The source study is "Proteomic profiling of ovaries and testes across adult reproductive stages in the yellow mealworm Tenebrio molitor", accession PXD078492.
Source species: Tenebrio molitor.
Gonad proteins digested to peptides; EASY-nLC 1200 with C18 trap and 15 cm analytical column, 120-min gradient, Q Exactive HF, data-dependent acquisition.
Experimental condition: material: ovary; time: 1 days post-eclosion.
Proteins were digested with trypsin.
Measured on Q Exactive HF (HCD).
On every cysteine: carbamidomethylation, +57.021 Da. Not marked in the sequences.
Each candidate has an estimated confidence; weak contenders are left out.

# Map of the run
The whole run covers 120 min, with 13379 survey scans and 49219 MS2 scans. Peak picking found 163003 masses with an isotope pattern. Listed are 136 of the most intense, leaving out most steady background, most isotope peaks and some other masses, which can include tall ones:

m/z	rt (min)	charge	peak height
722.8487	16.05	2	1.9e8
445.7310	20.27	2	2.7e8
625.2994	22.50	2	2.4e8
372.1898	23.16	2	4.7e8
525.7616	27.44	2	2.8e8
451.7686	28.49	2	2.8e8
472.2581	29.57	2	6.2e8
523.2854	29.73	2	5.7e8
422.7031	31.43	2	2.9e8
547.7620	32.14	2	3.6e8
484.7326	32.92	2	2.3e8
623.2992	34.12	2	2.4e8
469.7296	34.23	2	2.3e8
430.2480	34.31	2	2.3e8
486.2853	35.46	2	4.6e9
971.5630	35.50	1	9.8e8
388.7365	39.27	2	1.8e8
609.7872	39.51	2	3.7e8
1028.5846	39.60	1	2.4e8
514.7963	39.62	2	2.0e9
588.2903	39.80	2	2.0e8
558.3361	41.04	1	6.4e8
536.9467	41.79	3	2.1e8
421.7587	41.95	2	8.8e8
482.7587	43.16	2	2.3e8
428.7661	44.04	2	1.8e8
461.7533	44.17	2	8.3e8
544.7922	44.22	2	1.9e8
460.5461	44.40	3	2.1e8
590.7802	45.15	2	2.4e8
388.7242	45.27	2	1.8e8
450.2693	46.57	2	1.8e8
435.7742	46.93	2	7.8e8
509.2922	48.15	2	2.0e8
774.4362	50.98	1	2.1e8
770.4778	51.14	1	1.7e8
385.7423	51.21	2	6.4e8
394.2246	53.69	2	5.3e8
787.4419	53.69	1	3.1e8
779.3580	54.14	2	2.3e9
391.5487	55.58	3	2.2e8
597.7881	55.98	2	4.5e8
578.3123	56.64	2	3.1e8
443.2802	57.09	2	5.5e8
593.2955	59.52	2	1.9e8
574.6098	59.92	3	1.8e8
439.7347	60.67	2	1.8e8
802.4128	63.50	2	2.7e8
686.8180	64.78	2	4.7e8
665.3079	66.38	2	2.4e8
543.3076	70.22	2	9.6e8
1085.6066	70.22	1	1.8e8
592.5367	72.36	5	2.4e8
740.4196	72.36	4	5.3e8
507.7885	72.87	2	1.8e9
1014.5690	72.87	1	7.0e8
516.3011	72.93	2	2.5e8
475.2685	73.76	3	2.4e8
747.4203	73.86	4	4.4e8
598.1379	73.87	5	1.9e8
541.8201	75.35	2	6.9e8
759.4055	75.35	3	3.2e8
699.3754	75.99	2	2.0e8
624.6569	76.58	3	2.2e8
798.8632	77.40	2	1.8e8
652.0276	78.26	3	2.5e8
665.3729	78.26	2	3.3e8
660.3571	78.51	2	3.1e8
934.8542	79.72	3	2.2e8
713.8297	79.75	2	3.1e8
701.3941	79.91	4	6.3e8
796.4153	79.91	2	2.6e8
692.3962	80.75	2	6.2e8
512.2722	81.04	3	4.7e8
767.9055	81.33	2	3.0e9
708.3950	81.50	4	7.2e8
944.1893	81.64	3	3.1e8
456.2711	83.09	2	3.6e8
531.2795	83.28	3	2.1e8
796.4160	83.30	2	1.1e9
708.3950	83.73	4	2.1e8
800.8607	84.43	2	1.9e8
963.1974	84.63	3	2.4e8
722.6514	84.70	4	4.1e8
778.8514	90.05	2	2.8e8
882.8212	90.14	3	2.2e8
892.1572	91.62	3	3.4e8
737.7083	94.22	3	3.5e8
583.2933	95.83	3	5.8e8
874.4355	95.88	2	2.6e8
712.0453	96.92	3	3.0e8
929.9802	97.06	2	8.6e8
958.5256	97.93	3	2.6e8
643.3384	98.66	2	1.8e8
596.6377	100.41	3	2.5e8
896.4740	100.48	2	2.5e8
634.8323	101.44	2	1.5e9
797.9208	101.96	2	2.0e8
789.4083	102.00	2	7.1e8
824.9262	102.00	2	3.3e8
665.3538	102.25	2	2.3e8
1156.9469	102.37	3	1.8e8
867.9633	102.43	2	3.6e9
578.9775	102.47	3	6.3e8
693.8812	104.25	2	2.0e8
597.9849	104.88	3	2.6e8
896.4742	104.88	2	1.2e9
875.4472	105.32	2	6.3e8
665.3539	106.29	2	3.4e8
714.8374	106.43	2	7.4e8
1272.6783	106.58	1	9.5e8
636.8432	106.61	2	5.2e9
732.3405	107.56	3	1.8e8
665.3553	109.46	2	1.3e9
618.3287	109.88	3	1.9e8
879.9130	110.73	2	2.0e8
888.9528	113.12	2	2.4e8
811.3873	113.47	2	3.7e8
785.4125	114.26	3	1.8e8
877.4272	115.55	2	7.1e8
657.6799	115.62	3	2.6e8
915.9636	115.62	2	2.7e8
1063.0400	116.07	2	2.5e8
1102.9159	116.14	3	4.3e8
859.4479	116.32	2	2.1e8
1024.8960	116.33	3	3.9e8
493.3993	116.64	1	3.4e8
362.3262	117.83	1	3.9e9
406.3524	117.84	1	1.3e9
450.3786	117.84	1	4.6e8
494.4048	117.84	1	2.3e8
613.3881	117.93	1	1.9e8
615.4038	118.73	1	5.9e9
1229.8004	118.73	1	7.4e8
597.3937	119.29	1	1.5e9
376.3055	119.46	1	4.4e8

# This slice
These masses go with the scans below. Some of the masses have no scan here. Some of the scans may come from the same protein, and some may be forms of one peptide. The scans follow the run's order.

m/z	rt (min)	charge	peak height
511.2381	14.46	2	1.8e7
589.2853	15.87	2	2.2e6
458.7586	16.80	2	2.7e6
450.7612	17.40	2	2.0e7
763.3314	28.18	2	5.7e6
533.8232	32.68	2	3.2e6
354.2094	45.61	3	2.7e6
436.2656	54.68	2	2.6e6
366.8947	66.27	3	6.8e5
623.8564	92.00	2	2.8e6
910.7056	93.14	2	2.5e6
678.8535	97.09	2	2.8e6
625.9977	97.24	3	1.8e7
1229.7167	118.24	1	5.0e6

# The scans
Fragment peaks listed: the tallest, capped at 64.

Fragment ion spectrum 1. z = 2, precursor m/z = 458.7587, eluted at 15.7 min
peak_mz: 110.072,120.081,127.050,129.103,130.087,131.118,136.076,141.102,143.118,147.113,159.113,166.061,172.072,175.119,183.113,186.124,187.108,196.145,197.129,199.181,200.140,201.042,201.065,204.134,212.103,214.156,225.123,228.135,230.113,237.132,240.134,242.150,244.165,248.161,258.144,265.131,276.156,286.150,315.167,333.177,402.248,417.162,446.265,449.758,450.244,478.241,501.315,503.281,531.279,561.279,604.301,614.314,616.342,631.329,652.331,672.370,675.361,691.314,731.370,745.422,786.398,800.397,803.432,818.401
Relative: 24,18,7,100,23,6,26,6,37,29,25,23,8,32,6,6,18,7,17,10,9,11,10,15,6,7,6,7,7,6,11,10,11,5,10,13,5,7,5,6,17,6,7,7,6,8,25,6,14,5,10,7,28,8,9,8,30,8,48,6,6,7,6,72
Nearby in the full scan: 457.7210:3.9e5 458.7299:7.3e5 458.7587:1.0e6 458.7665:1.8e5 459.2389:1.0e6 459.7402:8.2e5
Annotated peaks:
y1 147.11
y2 204.13
y3 333.18
y4 446.27
y6 675.36
b2 242.15
y1-H2O 129.10
y1-NH3 130.09
y2-H2O 186.12
y2-NH3 187.11
y3-H2O 315.17
b2-NH3 225.12
a2 214.16
parent-H2O^2+ 449.76
parent-NH3^2+ 450.24
Possible sequences:
#1 QLTQIEGK [high, 95%]
Protein: BAT2 N-terminal domain-containing protein (GEV33_003390, A0A8J6HT04)

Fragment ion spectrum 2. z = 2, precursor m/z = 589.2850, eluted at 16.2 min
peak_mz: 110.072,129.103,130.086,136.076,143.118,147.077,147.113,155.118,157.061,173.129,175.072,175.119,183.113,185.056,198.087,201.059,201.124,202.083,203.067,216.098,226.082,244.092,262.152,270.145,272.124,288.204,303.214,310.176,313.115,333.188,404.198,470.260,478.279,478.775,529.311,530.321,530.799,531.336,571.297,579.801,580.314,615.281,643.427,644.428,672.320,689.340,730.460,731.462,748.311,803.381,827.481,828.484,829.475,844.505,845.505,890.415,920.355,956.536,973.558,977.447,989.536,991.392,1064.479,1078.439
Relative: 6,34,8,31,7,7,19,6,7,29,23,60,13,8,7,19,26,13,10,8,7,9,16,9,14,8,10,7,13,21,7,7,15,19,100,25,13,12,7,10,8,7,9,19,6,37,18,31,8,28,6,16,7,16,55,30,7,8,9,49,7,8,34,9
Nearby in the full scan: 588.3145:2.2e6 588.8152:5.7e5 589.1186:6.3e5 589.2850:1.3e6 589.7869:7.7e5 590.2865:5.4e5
Annotated peaks:
y1 175.12
y2 262.15
y3 333.19
y5 529.31
y6 689.34
y7 803.38
y8 890.42
y9 977.45
y10 1064.48
b2 201.12
y6-NH3 672.32
b2-H2O 183.11
b3-H2O 270.15
a2 173.13
int SS-CO 147.08
int SS-H2O 157.06
int SS 175.07
int SN 202.08
Possible sequences:
#1 LSSSNCPVASR [very high, 99%]
Protein: WAP domain-containing protein (GEV33_014981, A0A8J6H463)

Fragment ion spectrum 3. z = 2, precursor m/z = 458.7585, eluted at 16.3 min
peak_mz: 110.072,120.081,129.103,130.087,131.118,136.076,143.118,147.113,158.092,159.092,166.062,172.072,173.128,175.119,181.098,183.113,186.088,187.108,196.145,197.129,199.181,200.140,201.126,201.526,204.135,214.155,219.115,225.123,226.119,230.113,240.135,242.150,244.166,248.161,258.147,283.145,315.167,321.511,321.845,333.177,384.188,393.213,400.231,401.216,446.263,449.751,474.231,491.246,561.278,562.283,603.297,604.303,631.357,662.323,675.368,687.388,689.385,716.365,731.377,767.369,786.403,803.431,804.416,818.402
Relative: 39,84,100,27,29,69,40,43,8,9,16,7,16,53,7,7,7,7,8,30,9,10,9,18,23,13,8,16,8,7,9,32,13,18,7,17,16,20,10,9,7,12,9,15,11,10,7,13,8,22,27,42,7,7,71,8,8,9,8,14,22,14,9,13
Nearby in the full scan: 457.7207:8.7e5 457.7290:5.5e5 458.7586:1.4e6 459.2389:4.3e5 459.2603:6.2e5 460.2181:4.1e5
Same precursor as scan 1. Recurring here: that scan's b2, y1, y2, y3, y4 and y6.
Annotated peaks:
y1 147.11
y2 204.14
y3 333.18
y4 446.26
y6 675.37
b2 242.15
y1-H2O 129.10
y1-NH3 130.09
y2-NH3 187.11
y3-H2O 315.17
b2-NH3 225.12
a2 214.16
parent-H2O^2+ 449.75
Possible sequences:
#1 QLTQIEGK [high, 85%]
#2 LQTQIEGK [very low, 10%]
These differ by one swap of neighbours.
Protein: BAT2 N-terminal domain-containing protein (GEV33_003390, A0A8J6HT04)

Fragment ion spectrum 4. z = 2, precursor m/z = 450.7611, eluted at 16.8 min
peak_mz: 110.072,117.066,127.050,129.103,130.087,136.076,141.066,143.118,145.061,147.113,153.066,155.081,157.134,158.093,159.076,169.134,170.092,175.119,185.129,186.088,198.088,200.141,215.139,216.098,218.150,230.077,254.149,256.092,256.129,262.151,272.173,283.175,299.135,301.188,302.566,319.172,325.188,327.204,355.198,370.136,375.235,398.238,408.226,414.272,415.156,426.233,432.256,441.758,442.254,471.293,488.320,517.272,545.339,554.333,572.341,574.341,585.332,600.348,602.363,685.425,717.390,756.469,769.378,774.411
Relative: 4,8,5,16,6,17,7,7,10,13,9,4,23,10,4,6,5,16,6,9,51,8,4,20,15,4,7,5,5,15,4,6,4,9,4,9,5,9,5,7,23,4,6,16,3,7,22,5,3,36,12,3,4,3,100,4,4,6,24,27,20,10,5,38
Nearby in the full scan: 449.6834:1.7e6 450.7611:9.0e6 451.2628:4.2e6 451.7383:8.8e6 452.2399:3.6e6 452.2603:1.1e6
Annotated peaks:
y1 147.11
y4 471.29
y6 685.43
b2 216.10
y1-H2O 129.10
y1-NH3 130.09
b2-H2O 198.09
b3-H2O 299.14
parent-H2O^2+ 441.76
parent-NH3^2+ 442.25
int INP 325.19
int TINP 426.23
Possible sequences:
#1 TNTINPLK [very low, 25%]
#2 another sequence or form [moderate, 75%]
Protein: Uncharacterized protein (GEV33_012343, A0A8J6H9Y0), if the peptide is right

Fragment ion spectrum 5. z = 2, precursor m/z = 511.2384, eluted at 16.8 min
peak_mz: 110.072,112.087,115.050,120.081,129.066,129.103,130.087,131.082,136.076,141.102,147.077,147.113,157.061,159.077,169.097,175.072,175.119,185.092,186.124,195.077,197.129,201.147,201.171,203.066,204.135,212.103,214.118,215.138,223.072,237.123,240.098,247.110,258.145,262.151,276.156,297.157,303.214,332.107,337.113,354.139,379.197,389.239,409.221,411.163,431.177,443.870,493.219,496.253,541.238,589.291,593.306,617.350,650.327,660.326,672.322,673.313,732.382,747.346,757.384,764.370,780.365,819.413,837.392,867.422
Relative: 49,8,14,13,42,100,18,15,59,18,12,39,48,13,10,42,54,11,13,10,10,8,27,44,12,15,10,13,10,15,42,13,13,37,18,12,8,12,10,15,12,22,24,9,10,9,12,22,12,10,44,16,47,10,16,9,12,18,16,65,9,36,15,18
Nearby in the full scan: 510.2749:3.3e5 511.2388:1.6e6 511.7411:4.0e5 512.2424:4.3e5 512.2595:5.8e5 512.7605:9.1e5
Annotated peaks:
y1 175.12
y2 262.15
y3 409.22
y4 496.25
y5 593.31
y5^2+ 297.16
y6 650.33
y7 764.37
y7-NH3 747.35
b2-H2O 240.10
b3-H2O 354.14
b4-H2O 411.16
R-NH3 immonium 112.09
F immonium 120.08
Possible sequences:
#1 EQNGPSFSR [very high, 99%]
Protein: BAT2 N-terminal domain-containing protein (GEV33_003390, A0A8J6HT04)

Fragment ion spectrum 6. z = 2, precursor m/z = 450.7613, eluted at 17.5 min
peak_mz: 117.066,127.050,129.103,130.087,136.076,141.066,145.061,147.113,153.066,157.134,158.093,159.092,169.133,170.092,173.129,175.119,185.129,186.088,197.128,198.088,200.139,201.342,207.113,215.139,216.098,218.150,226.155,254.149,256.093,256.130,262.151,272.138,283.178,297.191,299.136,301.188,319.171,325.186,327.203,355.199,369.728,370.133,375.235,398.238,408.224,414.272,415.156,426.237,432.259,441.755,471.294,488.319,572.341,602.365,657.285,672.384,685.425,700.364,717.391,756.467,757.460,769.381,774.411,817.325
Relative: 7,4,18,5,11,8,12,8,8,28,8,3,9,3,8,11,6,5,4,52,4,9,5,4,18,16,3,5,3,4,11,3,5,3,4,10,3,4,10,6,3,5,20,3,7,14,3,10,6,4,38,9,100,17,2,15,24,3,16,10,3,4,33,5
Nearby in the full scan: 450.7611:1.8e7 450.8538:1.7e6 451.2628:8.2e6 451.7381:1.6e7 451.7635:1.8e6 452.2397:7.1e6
Annotated peaks: none
Possible sequences: not identified

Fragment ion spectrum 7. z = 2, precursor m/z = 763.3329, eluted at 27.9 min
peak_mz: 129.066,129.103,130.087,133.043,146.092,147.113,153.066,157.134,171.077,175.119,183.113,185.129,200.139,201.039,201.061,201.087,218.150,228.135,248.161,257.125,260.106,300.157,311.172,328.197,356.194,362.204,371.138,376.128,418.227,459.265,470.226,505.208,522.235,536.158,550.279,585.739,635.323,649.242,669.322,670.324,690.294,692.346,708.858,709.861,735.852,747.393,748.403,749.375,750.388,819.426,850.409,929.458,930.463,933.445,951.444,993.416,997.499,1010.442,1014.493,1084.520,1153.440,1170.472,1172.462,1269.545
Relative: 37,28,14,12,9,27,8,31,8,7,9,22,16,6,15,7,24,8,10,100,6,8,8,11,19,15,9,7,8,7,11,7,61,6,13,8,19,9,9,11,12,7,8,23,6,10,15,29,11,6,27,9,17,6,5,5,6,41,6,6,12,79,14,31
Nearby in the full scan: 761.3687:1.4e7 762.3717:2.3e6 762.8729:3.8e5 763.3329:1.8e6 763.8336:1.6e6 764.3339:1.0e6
Annotated peaks:
y1 147.11
y2 248.16
y3 362.20
y4 522.24
y5 635.32
y7 850.41
y8 1010.44
y9 1170.47
y9^2+ 585.74
y10 1269.55
b2 129.07
b3 257.13
b4 356.19
y1-H2O 129.10
y1-NH3 130.09
y4-NH3 505.21
y8-NH3 993.42
y9-NH3 1153.44
y11-H2O^2+ 690.29
a4 328.20
int QV-CO 200.14
int QV 228.14
int VC 260.11
int CTN 376.13
int CCTN 536.16
C(cam) immonium 133.04
Possible sequences:
#1 GAQVCCTNICNTK [very high, 99%]
Protein: WAP domain-containing protein (GEV33_014981, A0A8J6H463)

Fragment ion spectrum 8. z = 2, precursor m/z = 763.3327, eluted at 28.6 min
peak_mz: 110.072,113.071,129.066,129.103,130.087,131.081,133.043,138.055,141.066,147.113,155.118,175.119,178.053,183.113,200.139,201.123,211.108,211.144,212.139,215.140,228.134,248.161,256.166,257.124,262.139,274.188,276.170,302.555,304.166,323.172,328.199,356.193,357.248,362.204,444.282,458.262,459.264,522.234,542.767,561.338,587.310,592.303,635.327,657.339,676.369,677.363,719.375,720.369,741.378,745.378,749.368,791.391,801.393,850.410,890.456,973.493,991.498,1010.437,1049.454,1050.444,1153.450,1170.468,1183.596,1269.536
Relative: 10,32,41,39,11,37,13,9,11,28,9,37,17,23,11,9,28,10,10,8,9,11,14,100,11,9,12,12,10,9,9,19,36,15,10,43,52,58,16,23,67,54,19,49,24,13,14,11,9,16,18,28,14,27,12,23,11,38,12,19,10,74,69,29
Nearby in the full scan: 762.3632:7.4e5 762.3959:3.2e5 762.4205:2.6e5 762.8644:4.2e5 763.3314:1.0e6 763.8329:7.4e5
The same precursor as scan 7. The peaks in common include scan 7's y1, y2, y3, y4, y7, y8, y9 and y10.
Annotated peaks:
y1 147.11
y2 248.16
y3 362.20
y4 522.23
y6 749.37
y7 850.41
y8 1010.44
y9 1170.47
y10 1269.54
b2 129.07
b3 257.12
b4 356.19
y1-H2O 129.10
y1-NH3 130.09
y9-NH3 1153.45
a4 328.20
C(cam) immonium 133.04
Possible sequences:
#1 GAQVCCTNICNTK [very high, 99%]
Protein: WAP domain-containing protein (GEV33_014981, A0A8J6H463)

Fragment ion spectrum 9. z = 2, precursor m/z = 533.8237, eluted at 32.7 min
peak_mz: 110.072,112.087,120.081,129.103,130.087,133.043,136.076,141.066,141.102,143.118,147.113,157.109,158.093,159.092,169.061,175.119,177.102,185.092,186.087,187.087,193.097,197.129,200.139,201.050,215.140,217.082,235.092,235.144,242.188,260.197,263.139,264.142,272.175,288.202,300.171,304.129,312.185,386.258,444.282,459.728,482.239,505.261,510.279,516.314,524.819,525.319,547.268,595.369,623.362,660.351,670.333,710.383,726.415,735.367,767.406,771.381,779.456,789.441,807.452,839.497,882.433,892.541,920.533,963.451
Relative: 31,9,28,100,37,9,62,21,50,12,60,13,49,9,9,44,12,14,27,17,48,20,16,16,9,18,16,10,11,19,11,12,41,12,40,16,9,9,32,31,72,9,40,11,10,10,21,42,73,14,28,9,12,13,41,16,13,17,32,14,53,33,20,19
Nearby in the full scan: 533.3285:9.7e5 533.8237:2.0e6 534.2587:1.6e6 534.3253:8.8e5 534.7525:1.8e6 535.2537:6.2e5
Annotated peaks:
y1 147.11
y2 260.20
y4 444.28
y8 839.50
b5 510.28
b6 623.36
b6^2+ 312.19
b8 807.45
b9 920.53
y1-H2O 129.10
y1-NH3 130.09
y2-H2O 242.19
b8-H2O 789.44
a6 595.37
a8 779.46
a9 892.54
parent-H2O^2+ 524.82
R-NH3 immonium 112.09
parent-H2O^2+ isotope 525.32
Possible sequences:
#1 RAPANLPSLK [very high, 99%]
Protein: BAT2 N-terminal domain-containing protein (GEV33_003390, A0A8J6HT04)

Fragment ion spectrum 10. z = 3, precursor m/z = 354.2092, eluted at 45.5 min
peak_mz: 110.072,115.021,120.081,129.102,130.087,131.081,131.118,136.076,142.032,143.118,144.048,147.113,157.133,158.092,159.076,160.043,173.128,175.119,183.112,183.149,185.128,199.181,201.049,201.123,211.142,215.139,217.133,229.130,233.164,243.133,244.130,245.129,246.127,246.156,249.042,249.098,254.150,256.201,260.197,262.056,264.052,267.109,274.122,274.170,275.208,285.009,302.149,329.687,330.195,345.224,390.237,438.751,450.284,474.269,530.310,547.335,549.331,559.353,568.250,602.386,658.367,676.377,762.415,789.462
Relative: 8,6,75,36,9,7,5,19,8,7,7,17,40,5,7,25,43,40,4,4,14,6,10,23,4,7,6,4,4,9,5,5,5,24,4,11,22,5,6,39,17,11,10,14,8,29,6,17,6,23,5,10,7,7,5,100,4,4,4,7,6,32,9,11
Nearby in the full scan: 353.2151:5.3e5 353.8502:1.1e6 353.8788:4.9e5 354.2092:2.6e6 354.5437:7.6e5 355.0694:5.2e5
Annotated peaks:
y1 175.12
y3 450.28
y4 547.34
y4^2+ 274.17
y5 676.38
y6 789.46
y7^2+ 438.75
y8^2+ 474.27
b2 185.13
y1-NH3 158.09
y3-NH3^2+ 217.13
y4-NH3 530.31
y5-H2O 658.37
y5-H2O^2+ 329.69
b3-H2O 254.15
a2 157.13
int AS-CO 131.08
int AS 159.08
int SL-CO 173.13
int SL-H2O 183.11
int SL 201.12
int LE-CO 215.14
int LE 243.13
int PF 245.13
F immonium 120.08
Possible sequences:
#1 IASLEPFKR [very high, 99%]
Protein: Uncharacterized protein (GEV33_014169, A0A8J6H5S3)

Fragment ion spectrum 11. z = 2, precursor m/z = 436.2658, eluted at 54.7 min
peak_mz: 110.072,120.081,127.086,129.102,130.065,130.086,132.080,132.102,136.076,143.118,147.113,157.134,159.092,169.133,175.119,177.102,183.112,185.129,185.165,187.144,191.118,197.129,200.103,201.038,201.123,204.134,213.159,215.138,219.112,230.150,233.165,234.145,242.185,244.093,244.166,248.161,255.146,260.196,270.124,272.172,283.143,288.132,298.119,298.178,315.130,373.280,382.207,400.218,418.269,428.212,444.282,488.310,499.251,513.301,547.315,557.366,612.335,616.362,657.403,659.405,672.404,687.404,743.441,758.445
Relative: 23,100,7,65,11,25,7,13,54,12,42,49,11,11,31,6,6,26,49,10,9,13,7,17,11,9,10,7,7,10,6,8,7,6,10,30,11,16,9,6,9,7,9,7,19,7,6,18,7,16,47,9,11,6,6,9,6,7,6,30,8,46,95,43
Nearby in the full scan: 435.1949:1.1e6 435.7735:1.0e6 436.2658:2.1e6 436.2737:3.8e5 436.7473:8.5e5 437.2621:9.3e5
Annotated peaks:
y1 147.11
y2 260.20
y3 373.28
y4 488.31
y5 616.36
y6 687.40
y7 758.45
b2 185.13
b5 499.25
b6 612.34
y1-H2O 129.10
y1-NH3 130.09
y2-H2O 242.19
a2 157.13
int AQD 315.13
int AQDL 428.21
Possible sequences:
#1 LAAQDLIK [very high, 98%]
Protein: Ribokinase (GEV33_011198, A0A8J6HB78)

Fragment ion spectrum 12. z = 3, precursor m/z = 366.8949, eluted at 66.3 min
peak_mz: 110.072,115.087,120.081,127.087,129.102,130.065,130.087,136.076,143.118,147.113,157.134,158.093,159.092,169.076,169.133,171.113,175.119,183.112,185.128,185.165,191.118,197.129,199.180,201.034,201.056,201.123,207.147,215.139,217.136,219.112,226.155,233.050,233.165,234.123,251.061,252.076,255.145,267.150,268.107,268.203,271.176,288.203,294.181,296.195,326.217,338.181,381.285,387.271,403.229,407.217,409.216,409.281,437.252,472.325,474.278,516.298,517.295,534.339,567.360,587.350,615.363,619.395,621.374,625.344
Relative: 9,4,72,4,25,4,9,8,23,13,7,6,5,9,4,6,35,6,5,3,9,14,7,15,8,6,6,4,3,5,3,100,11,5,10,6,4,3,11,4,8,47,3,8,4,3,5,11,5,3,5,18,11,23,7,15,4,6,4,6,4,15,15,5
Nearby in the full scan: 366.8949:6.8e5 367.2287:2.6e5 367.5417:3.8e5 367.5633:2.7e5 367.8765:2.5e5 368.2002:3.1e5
Annotated peaks:
y1 175.12
y2 288.20
y4 472.33
y5 587.35
y5^2+ 294.18
y1-NH3 158.09
y2-NH3 271.18
Possible sequences:
#1 KNIRDAIIR [low, 50%]
#2 another sequence or form [low, 50%]
Protein: Guanine nucleotide-binding protein G(s) subunit alpha (GEV33_007802, A0A8J6LBY1), if the peptide is right

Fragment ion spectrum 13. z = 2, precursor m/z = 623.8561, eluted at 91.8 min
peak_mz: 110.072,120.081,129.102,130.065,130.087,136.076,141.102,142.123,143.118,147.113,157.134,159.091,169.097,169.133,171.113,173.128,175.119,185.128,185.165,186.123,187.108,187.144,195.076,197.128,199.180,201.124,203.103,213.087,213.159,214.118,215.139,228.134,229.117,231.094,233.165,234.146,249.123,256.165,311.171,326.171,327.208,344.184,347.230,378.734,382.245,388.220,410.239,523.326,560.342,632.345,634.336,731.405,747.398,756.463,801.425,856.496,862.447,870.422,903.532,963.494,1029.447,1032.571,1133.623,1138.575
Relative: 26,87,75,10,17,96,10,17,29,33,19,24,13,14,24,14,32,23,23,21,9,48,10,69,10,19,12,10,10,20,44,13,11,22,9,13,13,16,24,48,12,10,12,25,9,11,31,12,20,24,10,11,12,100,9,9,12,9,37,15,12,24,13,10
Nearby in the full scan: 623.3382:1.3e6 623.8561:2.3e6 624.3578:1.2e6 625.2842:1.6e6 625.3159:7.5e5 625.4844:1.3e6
Annotated peaks:
y1 147.11
y2 234.15
y3 347.23
y5 560.34
y7 756.46
y7^2+ 378.73
y8 903.53
y9 1032.57
y10 1133.62
b2 215.14
b3 344.18
b7 801.43
y1-H2O 129.10
y1-NH3 130.09
b2-H2O 197.13
b3-H2O 326.17
a2 187.14
int LS-CO 173.13
int VL-CO 185.17
int VN-CO 186.12
int LS 201.12
int VL 213.16
int VN 214.12
int PVN 311.17
int PVNV 410.24
int PVNVL 523.33
F immonium 120.08
Possible sequences:
#1 ITEFPVNVLSK [very high, 99%]
Protein: Adenosine kinase (GEV33_003036, A0A8J6LFL3)

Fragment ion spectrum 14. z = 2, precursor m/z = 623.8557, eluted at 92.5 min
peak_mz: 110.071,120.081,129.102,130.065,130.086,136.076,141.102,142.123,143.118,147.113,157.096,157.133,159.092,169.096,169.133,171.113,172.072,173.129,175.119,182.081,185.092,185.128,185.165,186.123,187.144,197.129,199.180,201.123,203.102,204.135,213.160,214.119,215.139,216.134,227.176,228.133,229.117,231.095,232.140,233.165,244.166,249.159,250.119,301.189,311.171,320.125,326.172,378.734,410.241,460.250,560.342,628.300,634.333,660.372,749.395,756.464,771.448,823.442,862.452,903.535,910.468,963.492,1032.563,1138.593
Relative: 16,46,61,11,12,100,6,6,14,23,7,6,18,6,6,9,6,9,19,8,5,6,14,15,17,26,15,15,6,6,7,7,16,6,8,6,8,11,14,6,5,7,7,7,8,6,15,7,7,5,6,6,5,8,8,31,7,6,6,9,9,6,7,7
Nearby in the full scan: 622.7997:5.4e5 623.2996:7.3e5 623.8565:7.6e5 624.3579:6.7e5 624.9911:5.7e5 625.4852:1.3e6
The same precursor as scan 13. Recurring here: scan 13's b2, y1, y5, y7, y7^2+, y8 and y9.
Annotated peaks:
y1 147.11
y5 560.34
y7 756.46
y7^2+ 378.73
y8 903.54
y9 1032.56
b2 215.14
y1-H2O 129.10
y1-NH3 130.09
y2-H2O 216.13
b2-H2O 197.13
b3-H2O 326.17
a2 187.14
int PVN 311.17
int PVNV 410.24
F immonium 120.08
Possible sequences:
#1 ITEFPVNVLSK [very high, 99%]
Protein: Adenosine kinase (GEV33_003036, A0A8J6LFL3)

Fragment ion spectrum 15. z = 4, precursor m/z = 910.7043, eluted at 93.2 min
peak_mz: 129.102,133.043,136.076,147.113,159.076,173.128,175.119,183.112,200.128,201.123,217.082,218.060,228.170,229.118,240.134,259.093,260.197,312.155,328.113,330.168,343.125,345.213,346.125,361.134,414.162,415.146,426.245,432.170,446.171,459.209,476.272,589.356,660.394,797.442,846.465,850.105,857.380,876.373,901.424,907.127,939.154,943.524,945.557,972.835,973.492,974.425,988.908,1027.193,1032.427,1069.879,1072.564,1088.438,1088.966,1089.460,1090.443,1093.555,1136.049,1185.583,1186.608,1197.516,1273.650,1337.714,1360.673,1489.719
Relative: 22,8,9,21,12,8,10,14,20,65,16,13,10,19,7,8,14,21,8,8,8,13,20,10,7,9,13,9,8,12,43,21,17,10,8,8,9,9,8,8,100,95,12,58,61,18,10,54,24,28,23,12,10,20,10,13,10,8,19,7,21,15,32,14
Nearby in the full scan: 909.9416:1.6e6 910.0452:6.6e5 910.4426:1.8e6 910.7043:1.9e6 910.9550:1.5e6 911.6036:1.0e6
Annotated peaks:
y1 175.12
y4 426.25
y24^3+ 850.11
y27^3+ 939.15
y28^3+ 972.84
y29^3+ 1027.19
y30^3+ 1069.88
y31^3+ 1093.56
b2 159.08
b4 361.13
b5 432.17
b4-H2O 343.13
b5-H2O 414.16
Y immonium 136.08
Possible sequences:
#1 TGSDAQYTPGLSLRPQTEGSWIQGGSRPGVEGPPR isolated at M+1 [high, 85%]
#2 another sequence or form [very low, 15%]
Protein: BAT2 N-terminal domain-containing protein (GEV33_003390, A0A8J6HT04)

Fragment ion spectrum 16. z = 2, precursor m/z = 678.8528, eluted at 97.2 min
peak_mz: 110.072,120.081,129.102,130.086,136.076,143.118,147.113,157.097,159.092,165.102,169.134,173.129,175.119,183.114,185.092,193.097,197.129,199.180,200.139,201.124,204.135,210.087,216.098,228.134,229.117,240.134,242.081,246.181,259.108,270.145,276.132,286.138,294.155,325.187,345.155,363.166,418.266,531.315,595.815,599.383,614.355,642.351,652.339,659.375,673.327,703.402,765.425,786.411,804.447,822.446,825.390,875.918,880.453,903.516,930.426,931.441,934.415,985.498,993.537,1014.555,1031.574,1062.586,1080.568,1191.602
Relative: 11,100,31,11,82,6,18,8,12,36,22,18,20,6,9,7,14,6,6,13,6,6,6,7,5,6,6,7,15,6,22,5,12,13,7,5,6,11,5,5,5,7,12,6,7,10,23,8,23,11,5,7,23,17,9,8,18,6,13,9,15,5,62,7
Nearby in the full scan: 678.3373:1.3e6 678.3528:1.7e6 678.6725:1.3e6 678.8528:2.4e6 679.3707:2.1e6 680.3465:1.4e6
Annotated peaks:
y1 175.12
y5 652.34
y6 765.43
y7 880.45
y8 993.54
y9 1080.57
b2 276.13
b3 363.17
y10-NH3 1191.60
y10-H2O^2+ 595.82
b2-NH3 259.11
b3-H2O 345.16
int SL-CO 173.13
int SL-H2O 183.11
int IN-CO 200.14
int SL 201.12
int QS 216.10
int IN 228.13
int LD 229.12
F immonium 120.08
Y immonium 136.08
Possible sequences:
#1 FQSLDINSLYR isolated at M+1 [very high, 99%]
Protein: BAT2 N-terminal domain-containing protein (GEV33_003390, A0A8J6HT04)

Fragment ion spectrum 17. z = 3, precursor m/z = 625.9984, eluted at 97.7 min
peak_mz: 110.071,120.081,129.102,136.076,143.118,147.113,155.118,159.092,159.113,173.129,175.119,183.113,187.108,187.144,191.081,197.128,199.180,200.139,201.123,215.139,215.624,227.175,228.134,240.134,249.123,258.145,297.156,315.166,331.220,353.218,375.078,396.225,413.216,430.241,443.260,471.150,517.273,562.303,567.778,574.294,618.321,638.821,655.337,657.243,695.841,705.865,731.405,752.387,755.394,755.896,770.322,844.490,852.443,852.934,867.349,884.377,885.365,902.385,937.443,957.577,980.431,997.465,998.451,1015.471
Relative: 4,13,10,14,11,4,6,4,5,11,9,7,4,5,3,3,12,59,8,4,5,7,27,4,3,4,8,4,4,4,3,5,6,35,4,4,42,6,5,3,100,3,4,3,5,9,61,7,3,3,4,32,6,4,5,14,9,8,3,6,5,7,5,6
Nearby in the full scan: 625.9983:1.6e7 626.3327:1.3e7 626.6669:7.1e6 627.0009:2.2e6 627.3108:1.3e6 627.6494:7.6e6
Annotated peaks:
y1 175.12
y2 331.22
y9^2+ 567.78
y11^2+ 638.82
y12^2+ 695.84
y13^2+ 752.39
y15^2+ 852.44
b3 258.15
b3-H2O 240.13
b4-H2O 353.22
a2 143.12
Y immonium 136.08
Possible sequences:
#1 GISILNAAPALDEYDRR isolated at M+2 [high, 90%]
Protein: Ribokinase (GEV33_011198, A0A8J6HB78)

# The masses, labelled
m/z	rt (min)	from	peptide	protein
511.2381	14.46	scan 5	EQNGPSFSR	BAT2 N-terminal domain-containing protein (A0A8J6HT04)
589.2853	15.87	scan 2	LSSSNCPVASR	WAP domain-containing protein (A0A8J6H463)
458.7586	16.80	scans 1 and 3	QLTQIEGK	BAT2 N-terminal domain-containing protein (A0A8J6HT04)
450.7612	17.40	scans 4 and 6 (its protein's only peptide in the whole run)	TNTINPLK (only a guess)	Uncharacterized protein (A0A8J6H9Y0), if the peptide is right (rests on one peptide)
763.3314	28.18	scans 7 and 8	GAQVCCTNICNTK	WAP domain-containing protein (A0A8J6H463)
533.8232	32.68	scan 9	RAPANLPSLK	BAT2 N-terminal domain-containing protein (A0A8J6HT04)
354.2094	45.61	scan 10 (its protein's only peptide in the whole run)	IASLEPFKR	Uncharacterized protein (A0A8J6H5S3) (rests on one peptide)
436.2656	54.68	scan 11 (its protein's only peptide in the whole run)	LAAQDLIK	Ribokinase (A0A8J6HB78) (rests on one peptide)
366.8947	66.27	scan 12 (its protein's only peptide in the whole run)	KNIRDAIIR (only a guess)	Guanine nucleotide-binding protein G(s) subunit alpha (A0A8J6LBY1), if the peptide is right (rests on one peptide)
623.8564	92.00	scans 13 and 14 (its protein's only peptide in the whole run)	ITEFPVNVLSK	Adenosine kinase (A0A8J6LFL3) (rests on one peptide)
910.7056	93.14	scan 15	TGSDAQYTPGLSLRPQTEGSWIQGGSRPGVEGPPR isolated at M+1	BAT2 N-terminal domain-containing protein (A0A8J6HT04)
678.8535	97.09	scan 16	FQSLDINSLYR isolated at M+1	BAT2 N-terminal domain-containing protein (A0A8J6HT04)
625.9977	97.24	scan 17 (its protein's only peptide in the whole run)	GISILNAAPALDEYDRR isolated at M+2	Ribokinase (A0A8J6HB78) (rests on one peptide)
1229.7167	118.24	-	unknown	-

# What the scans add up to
- Scans 1, 3, 5, 9, 15 and 16: 5 peptides of BAT2 N-terminal domain-containing protein (GEV33_003390, A0A8J6HT04). These scans cover residues 18-28, 61-70, 195-229, 519-526 and 545-553 of its 882 residues.
- Scans 2, 7 and 8: 2 peptides of WAP domain-containing protein (GEV33_014981, A0A8J6H463). These scans cover residues 106-116 and 132-144 of its 357 residues.
- Scans 11 and 17: 2 peptides of Ribokinase (GEV33_011198, A0A8J6HB78). These scans cover residues 160-176 and 207-214 of its 852 residues.